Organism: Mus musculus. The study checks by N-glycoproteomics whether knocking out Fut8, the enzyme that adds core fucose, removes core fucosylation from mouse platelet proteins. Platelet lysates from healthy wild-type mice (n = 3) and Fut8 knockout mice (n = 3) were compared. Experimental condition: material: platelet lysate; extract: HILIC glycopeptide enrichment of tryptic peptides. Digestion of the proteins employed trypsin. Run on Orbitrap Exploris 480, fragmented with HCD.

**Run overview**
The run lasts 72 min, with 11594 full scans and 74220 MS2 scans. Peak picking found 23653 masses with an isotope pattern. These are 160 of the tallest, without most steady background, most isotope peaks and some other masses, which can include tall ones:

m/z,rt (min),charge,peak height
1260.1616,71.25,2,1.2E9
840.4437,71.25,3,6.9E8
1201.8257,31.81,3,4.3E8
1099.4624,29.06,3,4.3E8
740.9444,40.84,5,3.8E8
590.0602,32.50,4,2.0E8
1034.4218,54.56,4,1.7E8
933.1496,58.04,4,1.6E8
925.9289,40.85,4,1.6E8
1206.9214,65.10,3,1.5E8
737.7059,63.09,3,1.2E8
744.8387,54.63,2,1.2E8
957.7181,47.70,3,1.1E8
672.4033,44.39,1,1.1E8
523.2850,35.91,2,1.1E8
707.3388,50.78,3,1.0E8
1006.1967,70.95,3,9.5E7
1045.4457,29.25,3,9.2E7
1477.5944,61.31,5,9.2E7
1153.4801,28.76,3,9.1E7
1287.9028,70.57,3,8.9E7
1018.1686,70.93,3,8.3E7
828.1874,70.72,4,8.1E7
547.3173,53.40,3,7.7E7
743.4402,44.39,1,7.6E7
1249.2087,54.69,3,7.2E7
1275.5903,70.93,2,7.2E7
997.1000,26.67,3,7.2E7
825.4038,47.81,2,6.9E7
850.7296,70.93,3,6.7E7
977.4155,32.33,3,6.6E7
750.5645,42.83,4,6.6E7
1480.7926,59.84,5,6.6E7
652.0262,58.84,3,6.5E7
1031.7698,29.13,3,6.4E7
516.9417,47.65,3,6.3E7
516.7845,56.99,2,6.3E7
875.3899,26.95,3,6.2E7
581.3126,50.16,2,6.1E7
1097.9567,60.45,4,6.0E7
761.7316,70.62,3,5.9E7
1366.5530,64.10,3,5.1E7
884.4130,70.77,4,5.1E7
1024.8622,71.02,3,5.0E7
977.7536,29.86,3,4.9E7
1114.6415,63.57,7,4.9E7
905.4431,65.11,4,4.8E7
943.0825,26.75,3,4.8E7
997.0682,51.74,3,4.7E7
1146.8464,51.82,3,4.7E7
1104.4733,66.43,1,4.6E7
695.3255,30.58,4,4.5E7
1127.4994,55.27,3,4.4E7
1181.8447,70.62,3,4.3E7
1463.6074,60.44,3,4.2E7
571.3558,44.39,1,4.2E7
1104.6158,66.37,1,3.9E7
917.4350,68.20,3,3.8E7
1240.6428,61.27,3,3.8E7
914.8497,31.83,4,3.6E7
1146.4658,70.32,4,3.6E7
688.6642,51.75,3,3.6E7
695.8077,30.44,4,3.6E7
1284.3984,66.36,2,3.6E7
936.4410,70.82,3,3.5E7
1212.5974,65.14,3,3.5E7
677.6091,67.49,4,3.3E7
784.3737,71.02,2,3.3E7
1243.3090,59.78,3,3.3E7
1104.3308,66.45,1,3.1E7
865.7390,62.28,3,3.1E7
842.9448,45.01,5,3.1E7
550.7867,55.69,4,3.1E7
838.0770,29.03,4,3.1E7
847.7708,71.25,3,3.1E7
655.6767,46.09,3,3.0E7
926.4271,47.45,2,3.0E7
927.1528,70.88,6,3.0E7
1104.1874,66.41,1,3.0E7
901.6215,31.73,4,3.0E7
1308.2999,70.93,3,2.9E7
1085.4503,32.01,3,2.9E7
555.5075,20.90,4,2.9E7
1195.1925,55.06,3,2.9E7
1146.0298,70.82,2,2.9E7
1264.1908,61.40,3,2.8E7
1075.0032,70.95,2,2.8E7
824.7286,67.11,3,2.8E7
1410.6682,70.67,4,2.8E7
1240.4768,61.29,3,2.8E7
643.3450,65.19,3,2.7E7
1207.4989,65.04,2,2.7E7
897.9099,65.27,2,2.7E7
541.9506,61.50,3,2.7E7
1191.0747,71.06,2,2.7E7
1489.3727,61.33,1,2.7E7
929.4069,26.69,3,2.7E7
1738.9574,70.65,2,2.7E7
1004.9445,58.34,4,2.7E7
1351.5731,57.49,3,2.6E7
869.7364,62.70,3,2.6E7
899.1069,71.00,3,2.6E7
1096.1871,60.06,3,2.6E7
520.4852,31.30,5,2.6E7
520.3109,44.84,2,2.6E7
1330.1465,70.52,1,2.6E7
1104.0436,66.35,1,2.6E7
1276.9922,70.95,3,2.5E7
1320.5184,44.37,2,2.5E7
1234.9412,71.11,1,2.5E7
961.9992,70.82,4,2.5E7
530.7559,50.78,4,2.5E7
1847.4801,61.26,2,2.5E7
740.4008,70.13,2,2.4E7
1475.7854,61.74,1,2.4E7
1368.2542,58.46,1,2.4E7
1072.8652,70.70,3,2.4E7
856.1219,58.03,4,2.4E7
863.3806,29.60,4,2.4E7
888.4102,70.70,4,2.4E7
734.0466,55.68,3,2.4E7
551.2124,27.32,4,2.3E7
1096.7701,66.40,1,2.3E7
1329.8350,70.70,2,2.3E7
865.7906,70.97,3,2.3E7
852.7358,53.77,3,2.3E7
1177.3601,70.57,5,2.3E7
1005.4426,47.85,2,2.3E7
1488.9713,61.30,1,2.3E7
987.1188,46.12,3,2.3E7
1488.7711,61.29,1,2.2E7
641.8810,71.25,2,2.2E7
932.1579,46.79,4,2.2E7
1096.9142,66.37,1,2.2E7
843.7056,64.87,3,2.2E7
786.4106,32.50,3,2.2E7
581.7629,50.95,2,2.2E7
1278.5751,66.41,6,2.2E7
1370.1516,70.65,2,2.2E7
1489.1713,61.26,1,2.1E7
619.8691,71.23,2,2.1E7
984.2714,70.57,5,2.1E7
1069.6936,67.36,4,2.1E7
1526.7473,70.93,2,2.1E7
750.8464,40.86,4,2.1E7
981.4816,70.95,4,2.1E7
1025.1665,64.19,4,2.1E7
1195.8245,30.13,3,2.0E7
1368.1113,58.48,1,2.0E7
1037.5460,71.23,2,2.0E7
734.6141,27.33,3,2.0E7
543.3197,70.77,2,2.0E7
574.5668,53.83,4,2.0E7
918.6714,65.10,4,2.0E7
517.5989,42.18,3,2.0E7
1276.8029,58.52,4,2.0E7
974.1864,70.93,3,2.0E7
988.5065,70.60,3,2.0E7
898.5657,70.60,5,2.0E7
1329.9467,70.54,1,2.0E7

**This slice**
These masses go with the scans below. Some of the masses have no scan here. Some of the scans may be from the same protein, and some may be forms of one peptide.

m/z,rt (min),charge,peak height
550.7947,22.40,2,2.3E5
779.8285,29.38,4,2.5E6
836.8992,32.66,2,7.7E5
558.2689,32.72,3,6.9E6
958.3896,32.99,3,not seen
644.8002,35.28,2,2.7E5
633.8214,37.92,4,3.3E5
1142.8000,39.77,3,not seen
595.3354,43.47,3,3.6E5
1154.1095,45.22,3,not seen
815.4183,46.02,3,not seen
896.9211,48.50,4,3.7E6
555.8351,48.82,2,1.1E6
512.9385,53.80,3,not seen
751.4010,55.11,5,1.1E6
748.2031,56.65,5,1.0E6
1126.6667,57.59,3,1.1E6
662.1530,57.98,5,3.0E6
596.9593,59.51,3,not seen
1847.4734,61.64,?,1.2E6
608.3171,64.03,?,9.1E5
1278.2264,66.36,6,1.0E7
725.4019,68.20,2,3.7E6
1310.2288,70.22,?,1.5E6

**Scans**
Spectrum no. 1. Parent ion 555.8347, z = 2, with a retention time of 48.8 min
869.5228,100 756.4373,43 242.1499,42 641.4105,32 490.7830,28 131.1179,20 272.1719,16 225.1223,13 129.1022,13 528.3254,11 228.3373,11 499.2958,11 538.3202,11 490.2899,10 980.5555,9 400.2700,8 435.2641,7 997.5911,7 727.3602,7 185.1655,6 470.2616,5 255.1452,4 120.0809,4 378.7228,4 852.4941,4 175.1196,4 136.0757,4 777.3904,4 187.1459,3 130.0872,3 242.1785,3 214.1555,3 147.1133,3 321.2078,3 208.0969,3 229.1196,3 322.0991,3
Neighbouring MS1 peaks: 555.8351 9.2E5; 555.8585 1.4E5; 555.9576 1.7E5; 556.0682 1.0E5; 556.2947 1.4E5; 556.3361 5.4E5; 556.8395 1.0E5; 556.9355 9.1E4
First choice: LQLDKQPLR
P(correct): 80%
Lower-ranked matches: LQLDKQLPR 15%
Two adjacent residues could be the other way round.
Peak labels (best match):
  175.1196 y1
  641.4105 y5
  321.2078 y5^2
  756.4373 y6
  378.7228 y6^2
  869.5228 y7
  435.2641 y7^2
  499.2958 y8^2
  242.1499 b2
  470.2616 b4
  852.4941 y7-NH3
  980.5555 y8-NH3
  490.2899 y8-H2O^2
  490.7830 y8-NH3^2
  225.1223 b2-NH3
  214.1555 a2
  229.1196 LD internal

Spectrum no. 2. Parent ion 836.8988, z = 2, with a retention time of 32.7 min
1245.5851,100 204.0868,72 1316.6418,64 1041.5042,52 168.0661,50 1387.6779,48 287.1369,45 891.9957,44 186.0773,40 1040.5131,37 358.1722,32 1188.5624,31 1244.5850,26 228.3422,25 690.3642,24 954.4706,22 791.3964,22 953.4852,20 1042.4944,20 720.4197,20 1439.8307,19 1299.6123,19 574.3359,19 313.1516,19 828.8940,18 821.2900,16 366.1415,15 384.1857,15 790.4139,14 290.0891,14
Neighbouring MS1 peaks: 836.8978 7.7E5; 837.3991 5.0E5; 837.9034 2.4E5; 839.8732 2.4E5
First choice: TGQAAGFSYTDANKNK
P(correct): 90%
Peak labels:
  574.3359 y5
  790.4139 y7
  953.4852 y8
  1040.5131 y9
  1244.5850 y11
  287.1369 b3
  358.1722 b4

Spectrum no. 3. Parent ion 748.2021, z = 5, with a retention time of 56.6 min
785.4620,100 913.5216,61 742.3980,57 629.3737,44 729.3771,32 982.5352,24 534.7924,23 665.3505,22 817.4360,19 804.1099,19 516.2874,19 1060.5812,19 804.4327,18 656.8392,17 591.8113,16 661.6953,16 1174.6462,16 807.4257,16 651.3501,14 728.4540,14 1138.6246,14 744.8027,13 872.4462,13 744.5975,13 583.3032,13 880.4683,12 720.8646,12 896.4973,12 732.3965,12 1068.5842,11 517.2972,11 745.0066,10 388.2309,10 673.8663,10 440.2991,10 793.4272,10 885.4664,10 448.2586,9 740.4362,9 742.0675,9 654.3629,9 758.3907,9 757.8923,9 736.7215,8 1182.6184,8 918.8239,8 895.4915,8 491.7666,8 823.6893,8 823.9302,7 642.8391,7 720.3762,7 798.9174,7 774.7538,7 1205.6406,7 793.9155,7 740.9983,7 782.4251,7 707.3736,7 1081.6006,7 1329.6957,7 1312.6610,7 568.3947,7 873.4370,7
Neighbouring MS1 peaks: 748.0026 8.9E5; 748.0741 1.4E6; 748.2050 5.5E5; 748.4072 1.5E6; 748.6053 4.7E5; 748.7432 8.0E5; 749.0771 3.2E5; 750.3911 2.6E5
First choice: STQKSPATAPKPMPPRPPLPNQQFGVSLQHLQEK isolated at M+2
P(correct): 85%
Peak labels:
  517.2972 y4
  654.3629 y5
  782.4251 y6
  895.4915 y7
  448.2586 y7^2
  982.5352 y8
  491.7666 y8^2
  1081.6006 y9
  1138.6246 y10
  707.3736 y12^2
  1205.6406 y21^2
  804.1099 y21^3
  1068.5842 y29^3
  872.4462 b9
  661.6953 b19^3
  774.7538 b22^3
  817.4360 b23^3
  885.4664 b25^3
  896.4973 y7 M+1

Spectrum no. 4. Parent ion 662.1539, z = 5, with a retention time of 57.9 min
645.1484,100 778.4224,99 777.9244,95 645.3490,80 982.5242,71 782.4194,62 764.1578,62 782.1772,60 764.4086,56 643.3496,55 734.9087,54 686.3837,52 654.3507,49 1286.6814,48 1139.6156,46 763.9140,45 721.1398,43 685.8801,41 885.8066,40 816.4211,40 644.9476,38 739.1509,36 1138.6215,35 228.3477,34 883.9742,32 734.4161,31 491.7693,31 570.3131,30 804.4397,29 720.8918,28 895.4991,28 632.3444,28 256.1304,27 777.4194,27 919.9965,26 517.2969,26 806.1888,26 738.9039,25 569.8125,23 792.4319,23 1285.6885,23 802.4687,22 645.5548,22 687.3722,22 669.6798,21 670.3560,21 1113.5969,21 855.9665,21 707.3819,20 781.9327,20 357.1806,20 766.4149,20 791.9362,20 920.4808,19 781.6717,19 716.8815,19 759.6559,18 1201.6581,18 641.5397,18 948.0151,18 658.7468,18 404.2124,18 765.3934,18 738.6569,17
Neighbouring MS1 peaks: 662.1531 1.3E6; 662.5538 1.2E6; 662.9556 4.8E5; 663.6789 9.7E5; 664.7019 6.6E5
First choice: SPATAPKPM[+15.9949]PPRPPLPNQQFGVSLQHLQEK
P(correct): 90%
Peak labels:
  404.2124 y3
  517.2969 y4
  654.3507 y5
  782.4194 y6
  895.4991 y7
  982.5242 y8
  491.7693 y8^2
  1138.6215 y10
  569.8125 y10^2
  1285.6885 y11
  643.3496 y11^2
  707.3819 y12^2
  687.3722 y18^3
  256.1304 b3
  357.1806 b4
  777.9244 b15^2
  1113.5969 b21^2
  764.4086 y6-H2O
  765.3934 y6-NH3
  658.7468 precursor-NH3^5
  570.3131 y10^2 M+1
  778.4224 b15^2 M+1
  1139.6156 y10 M+1

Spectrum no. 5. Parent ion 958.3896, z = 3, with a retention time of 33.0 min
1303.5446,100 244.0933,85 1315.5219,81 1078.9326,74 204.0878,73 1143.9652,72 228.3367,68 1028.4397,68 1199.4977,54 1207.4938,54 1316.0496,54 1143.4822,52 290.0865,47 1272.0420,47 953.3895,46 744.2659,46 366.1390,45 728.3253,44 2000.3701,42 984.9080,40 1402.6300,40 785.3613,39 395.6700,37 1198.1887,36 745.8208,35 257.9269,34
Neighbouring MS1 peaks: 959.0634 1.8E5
First choice: DQSEQETSDADQHVTSNASDSESSYR
P(correct): 90%
Peak labels:
  728.3253 y6
  1303.5446 y12
  1402.6300 y13
  984.9080 y18^2
  1028.4397 y19^2
  1078.9326 y20^2
  1143.4822 y21^2
  1207.4938 y22^2
  1272.0420 y23^2
  1315.5219 y24^2
  244.0933 b2

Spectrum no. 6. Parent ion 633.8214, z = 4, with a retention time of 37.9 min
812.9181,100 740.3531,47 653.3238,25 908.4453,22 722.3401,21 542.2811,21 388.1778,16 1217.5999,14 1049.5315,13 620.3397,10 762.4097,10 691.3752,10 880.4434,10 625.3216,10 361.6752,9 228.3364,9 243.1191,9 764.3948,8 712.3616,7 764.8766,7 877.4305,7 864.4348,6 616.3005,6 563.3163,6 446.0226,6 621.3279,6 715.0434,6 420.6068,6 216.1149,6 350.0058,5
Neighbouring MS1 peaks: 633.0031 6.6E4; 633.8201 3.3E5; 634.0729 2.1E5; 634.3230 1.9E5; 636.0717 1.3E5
First choice: RC[+57.0215]APPASPAPPVNPATADAAGSGSGKK
P(correct): 99%
Peak labels:
  563.3163 y6
  620.3397 y7
  691.3752 y8
  762.4097 y9
  877.4305 y10
  1049.5315 y12
  1217.5999 y14
  764.3948 y17^2
  812.9181 y18^2
  542.2811 y18^3
  388.1778 b3
  243.1191 b4^2
  653.3238 b6
  740.3531 b7
  908.4453 b9
  722.3401 b7-H2O
  361.6752 b7-H2O^2
  625.3216 a6
  712.3616 a7
  880.4434 a9

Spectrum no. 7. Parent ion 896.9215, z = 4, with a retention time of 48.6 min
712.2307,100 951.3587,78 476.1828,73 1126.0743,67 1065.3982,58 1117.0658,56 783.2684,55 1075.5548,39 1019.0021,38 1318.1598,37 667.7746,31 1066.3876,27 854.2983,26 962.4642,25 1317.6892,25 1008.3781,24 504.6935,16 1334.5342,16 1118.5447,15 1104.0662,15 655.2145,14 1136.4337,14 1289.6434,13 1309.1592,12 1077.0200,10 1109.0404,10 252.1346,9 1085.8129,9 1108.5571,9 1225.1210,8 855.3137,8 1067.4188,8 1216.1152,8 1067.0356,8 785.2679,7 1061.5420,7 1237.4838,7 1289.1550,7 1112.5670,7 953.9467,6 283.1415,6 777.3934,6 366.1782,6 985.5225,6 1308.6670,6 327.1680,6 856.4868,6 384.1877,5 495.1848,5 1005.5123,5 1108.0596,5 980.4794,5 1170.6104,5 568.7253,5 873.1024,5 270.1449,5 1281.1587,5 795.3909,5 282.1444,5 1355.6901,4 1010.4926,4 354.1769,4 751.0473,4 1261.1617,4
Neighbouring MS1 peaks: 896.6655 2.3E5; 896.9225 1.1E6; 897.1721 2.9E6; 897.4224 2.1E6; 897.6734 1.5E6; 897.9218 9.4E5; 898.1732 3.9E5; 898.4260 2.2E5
First choice: KLQLGTSQEGQGQTGSHGELLTPTAGGPAAGC[+57.0215]C[+57.0215]C[+57.0215]R
P(correct): 99%
Peak labels:
  495.1848 y3
  655.2145 y4
  712.2307 y5
  783.2684 y6
  854.2983 y7
  951.3587 y8
  476.1828 y8^2
  1008.3781 y9
  504.6935 y9^2
  1065.3982 y10
  1136.4337 y11
  568.7253 y11^2
  1237.4838 y12
  1334.5342 y13
  667.7746 y13^2
  856.4868 b8
  985.5225 b9
  1170.6104 b11
  1355.6901 b13
  962.4642 b19^2
  1019.0021 b20^2
  1075.5548 b21^2
  1126.0743 b22^2
  751.0473 b22^3
  1225.1210 b24^2
  1289.1550 b26^2
  953.9467 b19-NH3^2
  1010.4926 b20-NH3^2
  1067.0356 b21-NH3^2
  1117.0658 b22-H2O^2
  1216.1152 b24-H2O^2
  1308.6670 b27-H2O^2
  1309.1592 b27-NH3^2
  252.1346 PTA-H2O internal
  270.1449 PTA internal
  283.1415 AGGP internal
  327.1680 PTAG internal
  384.1877 PTAGG internal

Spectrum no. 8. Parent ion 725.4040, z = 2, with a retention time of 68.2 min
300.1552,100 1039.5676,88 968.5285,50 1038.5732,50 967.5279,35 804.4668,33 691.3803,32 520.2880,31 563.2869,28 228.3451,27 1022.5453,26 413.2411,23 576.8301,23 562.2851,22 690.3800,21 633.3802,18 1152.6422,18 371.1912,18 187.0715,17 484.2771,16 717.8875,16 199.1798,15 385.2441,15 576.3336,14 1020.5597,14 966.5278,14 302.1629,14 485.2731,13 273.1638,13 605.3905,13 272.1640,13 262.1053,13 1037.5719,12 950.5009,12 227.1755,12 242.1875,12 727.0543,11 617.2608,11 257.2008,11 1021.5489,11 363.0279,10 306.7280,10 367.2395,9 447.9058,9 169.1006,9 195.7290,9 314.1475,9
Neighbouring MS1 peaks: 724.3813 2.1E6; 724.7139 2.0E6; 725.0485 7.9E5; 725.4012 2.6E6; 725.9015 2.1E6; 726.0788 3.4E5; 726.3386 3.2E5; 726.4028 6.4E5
First choice: ADLIAYLKKATNE
P(correct): 99%
Peak labels:
  262.1053 y2
  562.2851 y5
  690.3800 y6
  966.5278 y8
  1037.5719 y9
  187.0715 b2
  300.1552 b3
  413.2411 b4
  484.2771 b5
  272.1640 a3
  385.2441 a4

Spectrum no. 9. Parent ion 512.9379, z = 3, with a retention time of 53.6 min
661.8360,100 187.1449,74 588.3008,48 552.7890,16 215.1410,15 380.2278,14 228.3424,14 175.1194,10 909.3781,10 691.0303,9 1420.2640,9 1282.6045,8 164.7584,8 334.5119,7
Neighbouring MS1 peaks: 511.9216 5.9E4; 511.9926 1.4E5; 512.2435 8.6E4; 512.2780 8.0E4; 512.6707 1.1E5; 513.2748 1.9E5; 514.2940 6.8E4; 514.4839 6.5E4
First choice: TLFATEDSLEVRR
P(correct): 90%
Peak labels:
  175.1194 y1
  380.2278 y6^2
  552.7890 y9^2
  588.3008 y10^2
  661.8360 y11^2
  215.1410 b2
  187.1449 a2

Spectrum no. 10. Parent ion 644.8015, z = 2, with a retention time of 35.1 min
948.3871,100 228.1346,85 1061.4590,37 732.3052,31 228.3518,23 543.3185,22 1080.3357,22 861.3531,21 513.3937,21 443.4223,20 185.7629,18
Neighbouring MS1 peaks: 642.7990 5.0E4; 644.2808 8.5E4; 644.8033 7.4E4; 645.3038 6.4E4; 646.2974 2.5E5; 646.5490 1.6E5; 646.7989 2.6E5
First choice: INISEGNC[+57.0215]PER
P(correct): 90%
Peak labels:
  732.3052 y6
  861.3531 y7
  948.3871 y8
  1061.4590 y9
  228.1346 b2

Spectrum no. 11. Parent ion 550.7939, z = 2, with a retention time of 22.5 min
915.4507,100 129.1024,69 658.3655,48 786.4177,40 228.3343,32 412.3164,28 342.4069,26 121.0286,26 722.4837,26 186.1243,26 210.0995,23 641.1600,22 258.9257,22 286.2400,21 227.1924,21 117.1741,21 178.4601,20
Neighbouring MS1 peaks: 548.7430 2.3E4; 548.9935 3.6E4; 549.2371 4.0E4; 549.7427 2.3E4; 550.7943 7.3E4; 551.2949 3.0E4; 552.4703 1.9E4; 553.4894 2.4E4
First choice: GKEQGQNLAR
P(correct): 85%
Peak labels:
  658.3655 y6
  786.4177 y7
  915.4507 y8
  186.1243 b2

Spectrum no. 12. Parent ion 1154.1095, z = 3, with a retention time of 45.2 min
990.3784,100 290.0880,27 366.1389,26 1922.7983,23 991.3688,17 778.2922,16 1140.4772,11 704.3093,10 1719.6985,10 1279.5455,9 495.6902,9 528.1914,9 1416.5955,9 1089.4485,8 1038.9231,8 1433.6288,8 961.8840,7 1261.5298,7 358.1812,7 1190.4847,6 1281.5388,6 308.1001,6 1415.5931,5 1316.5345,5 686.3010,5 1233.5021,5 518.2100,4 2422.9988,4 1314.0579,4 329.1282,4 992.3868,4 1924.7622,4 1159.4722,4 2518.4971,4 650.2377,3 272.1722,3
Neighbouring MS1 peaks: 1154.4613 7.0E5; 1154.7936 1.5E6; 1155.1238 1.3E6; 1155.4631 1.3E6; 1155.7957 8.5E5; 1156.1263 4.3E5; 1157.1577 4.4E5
First choice: no peptide assigned

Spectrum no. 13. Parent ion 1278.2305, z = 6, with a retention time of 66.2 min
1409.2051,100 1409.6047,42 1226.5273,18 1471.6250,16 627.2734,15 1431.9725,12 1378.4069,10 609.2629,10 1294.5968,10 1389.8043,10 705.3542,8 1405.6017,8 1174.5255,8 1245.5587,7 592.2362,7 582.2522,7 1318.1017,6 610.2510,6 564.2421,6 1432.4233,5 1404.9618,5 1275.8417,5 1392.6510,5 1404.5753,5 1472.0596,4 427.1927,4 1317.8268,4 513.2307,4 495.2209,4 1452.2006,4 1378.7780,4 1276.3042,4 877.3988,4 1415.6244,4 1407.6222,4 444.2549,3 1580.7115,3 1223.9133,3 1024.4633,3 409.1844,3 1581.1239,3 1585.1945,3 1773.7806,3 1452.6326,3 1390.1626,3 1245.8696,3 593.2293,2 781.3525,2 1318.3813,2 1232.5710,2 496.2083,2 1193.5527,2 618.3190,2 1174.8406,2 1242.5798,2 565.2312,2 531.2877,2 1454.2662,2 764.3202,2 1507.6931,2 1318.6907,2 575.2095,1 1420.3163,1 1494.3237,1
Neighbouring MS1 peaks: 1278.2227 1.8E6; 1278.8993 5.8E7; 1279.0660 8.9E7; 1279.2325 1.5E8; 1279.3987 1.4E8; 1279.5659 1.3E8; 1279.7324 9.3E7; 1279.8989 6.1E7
First choice: not identified

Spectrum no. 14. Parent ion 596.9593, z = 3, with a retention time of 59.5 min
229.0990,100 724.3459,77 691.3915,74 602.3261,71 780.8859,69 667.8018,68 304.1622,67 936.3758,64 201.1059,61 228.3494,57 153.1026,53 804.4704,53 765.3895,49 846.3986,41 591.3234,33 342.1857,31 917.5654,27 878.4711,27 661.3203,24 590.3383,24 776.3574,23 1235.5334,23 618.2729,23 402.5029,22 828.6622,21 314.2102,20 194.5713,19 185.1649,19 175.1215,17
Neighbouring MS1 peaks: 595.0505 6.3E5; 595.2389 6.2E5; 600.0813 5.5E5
First choice: PMILVGNKC[+57.0215]DLEDER
P(correct): 99%
Peak labels:
  175.1215 y1
  304.1622 y2
  661.3203 y5
  776.3574 y6
  936.3758 y7
  1235.5334 y10
  618.2729 y10^2
  667.8018 y11^2
  724.3459 y12^2
  780.8859 y13^2
  846.3986 y14^2
  229.0990 b2
  342.1857 b3
  201.1059 a2

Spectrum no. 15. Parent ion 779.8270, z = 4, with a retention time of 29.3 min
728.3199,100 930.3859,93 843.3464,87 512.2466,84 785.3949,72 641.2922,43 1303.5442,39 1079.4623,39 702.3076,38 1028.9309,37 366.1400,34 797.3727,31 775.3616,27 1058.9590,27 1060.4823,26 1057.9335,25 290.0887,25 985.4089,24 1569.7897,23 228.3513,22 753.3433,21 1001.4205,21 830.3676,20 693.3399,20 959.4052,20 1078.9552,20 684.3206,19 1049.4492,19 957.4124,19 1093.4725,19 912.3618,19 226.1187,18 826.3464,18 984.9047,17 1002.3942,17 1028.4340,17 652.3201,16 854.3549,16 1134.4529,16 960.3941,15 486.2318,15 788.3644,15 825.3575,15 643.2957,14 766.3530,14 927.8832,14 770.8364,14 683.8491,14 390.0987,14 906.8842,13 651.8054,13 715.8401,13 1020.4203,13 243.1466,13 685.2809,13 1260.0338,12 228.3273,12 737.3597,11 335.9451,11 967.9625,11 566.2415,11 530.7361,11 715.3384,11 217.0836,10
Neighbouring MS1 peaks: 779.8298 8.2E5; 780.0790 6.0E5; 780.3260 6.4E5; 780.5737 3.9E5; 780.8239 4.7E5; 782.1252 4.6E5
First choice: NKDQSEQETSDADQHVTSNASDSESSYR isolated at M+1
P(correct): 90%
Peak labels:
  512.2466 y4
  641.2922 y5
  728.3199 y6
  843.3464 y7
  930.3859 y8
  1001.4205 y9
  1303.5442 y12
  984.9047 y18^2
  1028.4340 y19^2
  1078.9552 y20^2
  243.1466 b2
  486.2318 b4
  702.3076 b6
  830.3676 b7
  959.4052 b8
  530.7361 b9^2
  906.8842 b16^2
  957.4124 b17^2
  1057.9335 b19^2
  1093.4725 b20^2
  912.3618 y8-H2O
  825.3575 y15-H2O^2
  1134.4529 y21-H2O^2
  226.1187 b2-NH3
  685.2809 b6-NH3
  1049.4492 b19-NH3^2
  217.0836 SE internal
  985.4089 y18^2 M+1
  1028.9309 y19^2 M+1
  1079.4623 y20^2 M+1

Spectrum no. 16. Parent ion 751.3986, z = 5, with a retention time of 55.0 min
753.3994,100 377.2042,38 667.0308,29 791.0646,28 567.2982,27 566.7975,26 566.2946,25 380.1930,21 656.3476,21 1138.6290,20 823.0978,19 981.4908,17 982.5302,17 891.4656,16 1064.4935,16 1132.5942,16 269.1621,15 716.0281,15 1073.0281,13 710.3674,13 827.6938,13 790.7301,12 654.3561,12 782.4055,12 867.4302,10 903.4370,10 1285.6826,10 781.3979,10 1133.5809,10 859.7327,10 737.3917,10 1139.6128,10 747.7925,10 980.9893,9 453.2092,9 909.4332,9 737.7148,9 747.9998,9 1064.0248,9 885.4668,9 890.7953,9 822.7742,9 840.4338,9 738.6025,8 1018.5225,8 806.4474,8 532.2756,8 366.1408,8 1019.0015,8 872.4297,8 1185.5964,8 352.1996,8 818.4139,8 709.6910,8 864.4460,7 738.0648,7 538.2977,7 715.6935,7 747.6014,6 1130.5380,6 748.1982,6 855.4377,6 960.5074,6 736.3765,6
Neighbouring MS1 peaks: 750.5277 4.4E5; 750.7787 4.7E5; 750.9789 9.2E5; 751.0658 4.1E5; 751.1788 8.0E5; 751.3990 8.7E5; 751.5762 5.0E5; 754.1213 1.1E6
First choice: STQKSPATAPKPM[+15.9949]PPRPPLPN[+0.9840]QQFGVSLQHLQEK isolated at M+1
P(correct): 30%
Lower-ranked matches: STQKSPATAPKPM[+15.9949]PPRPPLPNQQFGVSLQHLQEK isolated at M+2 15%; STQKSPATAPKPM[+15.9949]PPRPPLPNQ[+0.9840]QFGVSLQHLQEK isolated at M+1 10%; STQKSPATAPKPM[+15.9949]PPRPPLPNQQ[+0.9840]FGVSLQHLQEK isolated at M+1 5%
Deamidation and a 13C precursor both add about 1 Da.
Peak labels (best match):
  654.3561 y5
  782.4055 y6
  982.5302 y8
  1138.6290 y10
  1285.6826 y11
  532.2756 b5
  667.0308 b19^3
  737.7148 b21^3
  823.0978 b23^3
  855.4377 b9-NH3
  747.6014 precursor-H2O^5
  747.7925 precursor-NH3^5
  747.9998 precursor-NH3^5 M+1
  748.1982 precursor-NH3^5 M+2

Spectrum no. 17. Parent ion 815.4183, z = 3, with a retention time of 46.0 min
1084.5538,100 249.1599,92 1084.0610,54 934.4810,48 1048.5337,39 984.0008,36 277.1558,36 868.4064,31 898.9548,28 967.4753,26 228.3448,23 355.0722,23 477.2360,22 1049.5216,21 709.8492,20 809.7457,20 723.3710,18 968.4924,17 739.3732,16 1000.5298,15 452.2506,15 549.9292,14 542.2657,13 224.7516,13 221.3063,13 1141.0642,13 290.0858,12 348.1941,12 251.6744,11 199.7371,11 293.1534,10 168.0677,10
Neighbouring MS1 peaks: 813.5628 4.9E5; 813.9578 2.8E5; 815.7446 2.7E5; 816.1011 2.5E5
First choice: YLAEVASGEKKNSVVEASEAAYK isolated at M+1
P(correct): 90%
Peak labels:
  452.2506 y4
  739.3732 y7
  868.4064 y8
  967.4753 y9
  898.9548 y17^2
  934.4810 y18^2
  984.0008 y19^2
  1084.0610 y21^2
  277.1558 b2
  348.1941 b3
  477.2360 b4
  1048.5337 b10
  293.1534 y2-NH3
  1049.5216 y10-NH3
  249.1599 a2
  1084.5538 y21^2 M+1

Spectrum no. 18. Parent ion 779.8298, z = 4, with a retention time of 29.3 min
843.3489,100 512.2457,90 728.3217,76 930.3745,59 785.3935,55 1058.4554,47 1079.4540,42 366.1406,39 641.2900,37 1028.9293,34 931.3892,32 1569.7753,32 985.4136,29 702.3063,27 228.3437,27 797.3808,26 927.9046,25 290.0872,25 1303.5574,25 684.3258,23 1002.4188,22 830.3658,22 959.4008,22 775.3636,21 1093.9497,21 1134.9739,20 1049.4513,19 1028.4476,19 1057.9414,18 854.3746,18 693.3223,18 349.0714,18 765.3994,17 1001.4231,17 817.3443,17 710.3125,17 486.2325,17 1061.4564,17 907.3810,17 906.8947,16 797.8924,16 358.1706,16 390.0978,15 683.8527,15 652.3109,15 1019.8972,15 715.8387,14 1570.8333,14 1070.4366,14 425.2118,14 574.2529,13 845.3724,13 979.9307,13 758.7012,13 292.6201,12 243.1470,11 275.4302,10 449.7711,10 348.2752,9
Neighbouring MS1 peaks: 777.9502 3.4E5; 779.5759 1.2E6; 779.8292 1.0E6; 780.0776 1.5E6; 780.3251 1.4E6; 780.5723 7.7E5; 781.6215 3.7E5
First choice: NKDQSEQETSDADQ[+0.9840]HVTSNASDSESSYR
P(correct): 60%
Lower-ranked matches: NKDQSEQETSDADQHVTSNASDSESSYR isolated at M+1 20%; NKDQSEQETSDADQHVTSN[+0.9840]ASDSESSYR 5%
Peak labels (best match):
  425.2118 y3
  512.2457 y4
  641.2900 y5
  728.3217 y6
  843.3489 y7
  930.3745 y8
  1001.4231 y9
  1303.5574 y12
  927.9046 y17^2
  985.4136 y18^2
  1028.9293 y19^2
  1079.4540 y20^2
  243.1470 b2
  358.1706 b3
  486.2325 b4
  702.3063 b6
  830.3658 b7
  959.4008 b8
  574.2529 b10^2
  907.3810 b16^2
  1058.4554 b19^2
  1093.9497 b20^2
  710.3125 y6-H2O
  1019.8972 y19-H2O^2
  1070.4366 y20-H2O^2
  1134.9739 y21-H2O^2
  1049.4513 b19-H2O^2

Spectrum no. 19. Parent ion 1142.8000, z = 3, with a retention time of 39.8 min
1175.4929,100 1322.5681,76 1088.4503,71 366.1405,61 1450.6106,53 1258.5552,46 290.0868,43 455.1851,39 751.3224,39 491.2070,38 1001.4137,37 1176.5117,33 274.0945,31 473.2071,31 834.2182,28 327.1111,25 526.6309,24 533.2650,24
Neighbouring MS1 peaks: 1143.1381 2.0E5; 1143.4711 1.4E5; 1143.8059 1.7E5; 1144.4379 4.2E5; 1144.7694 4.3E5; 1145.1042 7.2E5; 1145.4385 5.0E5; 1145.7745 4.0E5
First choice: TSGSGTPSGSSADSSTSSSSSSSGAFSSSYAM[+15.9949]EQEK
P(correct): 60%
Peak labels:
  533.2650 y4
  751.3224 y6
  1001.4137 y8
  1088.4503 y9
  1175.4929 y10
  1322.5681 y11
  1450.6106 y13
  491.2070 b6
  1258.5552 y11-CH4SO
  473.2071 b6-H2O

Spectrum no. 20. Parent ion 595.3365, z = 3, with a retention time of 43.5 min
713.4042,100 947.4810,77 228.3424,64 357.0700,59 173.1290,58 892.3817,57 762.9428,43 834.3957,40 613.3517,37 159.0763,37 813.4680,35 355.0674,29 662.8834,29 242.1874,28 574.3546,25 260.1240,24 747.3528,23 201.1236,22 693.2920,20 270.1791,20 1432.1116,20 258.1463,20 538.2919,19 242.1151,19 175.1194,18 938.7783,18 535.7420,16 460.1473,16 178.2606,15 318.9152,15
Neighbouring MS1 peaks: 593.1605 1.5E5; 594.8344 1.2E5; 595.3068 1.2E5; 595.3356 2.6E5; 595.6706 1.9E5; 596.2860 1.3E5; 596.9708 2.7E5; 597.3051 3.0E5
First choice: SATVTVSDKAHILSVQK
P(correct): 90%
Peak labels:
  574.3546 y5
  613.3517 y11^2
  662.8834 y12^2
  713.4042 y13^2
  762.9428 y14^2
  813.4680 y15^2
  159.0763 b2
  260.1240 b3
  258.1463 y2-NH3
  242.1151 b3-H2O

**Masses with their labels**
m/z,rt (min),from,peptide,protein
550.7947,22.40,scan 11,GKEQGQNLAR,Rap1b (or a close relative)
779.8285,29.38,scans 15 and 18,NKDQSEQETSDADQHVTSNASDSESSYR isolated at M+1,Dlg1 (or a close relative)
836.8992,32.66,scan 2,TGQAAGFSYTDANKNK,Cycs
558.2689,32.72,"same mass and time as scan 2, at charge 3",TGQAAGFSYTDANKNK,Cycs
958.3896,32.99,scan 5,DQSEQETSDADQHVTSNASDSESSYR,Dlg1 (or a close relative)
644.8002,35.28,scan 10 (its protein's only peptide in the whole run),INISEGNC[+57.0215]PER,Pcbp1 (or a close relative) (rests on one peptide)
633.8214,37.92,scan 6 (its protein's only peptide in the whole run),RC[+57.0215]APPASPAPPVNPATADAAGSGSGKK,Ppp1r18 (rests on one peptide)
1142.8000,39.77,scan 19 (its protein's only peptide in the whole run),TSGSGTPSGSSADSSTSSSSSSSGAFSSSYAM[+15.9949]EQEK (uncertain),"Usp24, if the peptide is right (rests on one peptide)"
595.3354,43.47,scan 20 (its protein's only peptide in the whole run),SATVTVSDKAHILSVQK,Inpp5b (rests on one peptide)
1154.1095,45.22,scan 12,unknown,-
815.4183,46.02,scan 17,YLAEVASGEKKNSVVEASEAAYK isolated at M+1,Ywhah
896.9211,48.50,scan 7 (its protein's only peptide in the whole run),KLQLGTSQEGQGQTGSHGELLTPTAGGPAAGC[+57.0215]C[+57.0215]C[+57.0215]R,Camk1 (rests on one peptide)
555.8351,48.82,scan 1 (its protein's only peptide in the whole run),LQLDKQPLR (uncertain),"MKIAA0533 protein (Q6ZQA1), if the peptide is right (rests on one peptide)"
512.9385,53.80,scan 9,TLFATEDSLEVRR,Myo1c
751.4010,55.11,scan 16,STQKSPATAPKPM[+15.9949]PPRPPLPN[+0.9840]QQFGVSLQHLQEK isolated at M+1 (only a guess),"Arhgap1, if the peptide is right"
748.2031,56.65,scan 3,STQKSPATAPKPMPPRPPLPNQQFGVSLQHLQEK isolated at M+2,Arhgap1
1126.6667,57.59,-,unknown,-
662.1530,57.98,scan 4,SPATAPKPM[+15.9949]PPRPPLPNQQFGVSLQHLQEK,Arhgap1
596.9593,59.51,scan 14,PMILVGNKC[+57.0215]DLEDER,Rap1b (or a close relative)
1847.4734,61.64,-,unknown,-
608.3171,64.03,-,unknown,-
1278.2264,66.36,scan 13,unknown,-
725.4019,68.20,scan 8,ADLIAYLKKATNE,Cycs
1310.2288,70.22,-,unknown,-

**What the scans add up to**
- Scans 2 and 8: 2 peptides of Cytochrome c, somatic (Cycs, P62897). These scans cover residues 41-56 and 93-105 of its 105 residues.
- Scans 3 and 4: 2 peptides of Rho GTPase-activating protein 1 (Arhgap1, Q5FWK3). These scans cover residues 219-252 of its 439 residues. Scan 16 may belong here too.
- Scans 5, 15 and 18: 2 peptides of Isoform 2 of Disks large homolog 1 (Dlg1, Q811D0-2). These scans cover residues 656-683 of its 893 residues. Each could also come from a close relative.
- Scans 11 and 14: 2 peptides of Ras-related protein Rap-1b (Rap1b, Q99JI6). These scans cover residues 110-124 and 127-136 of its 184 residues. Each could also come from a close relative.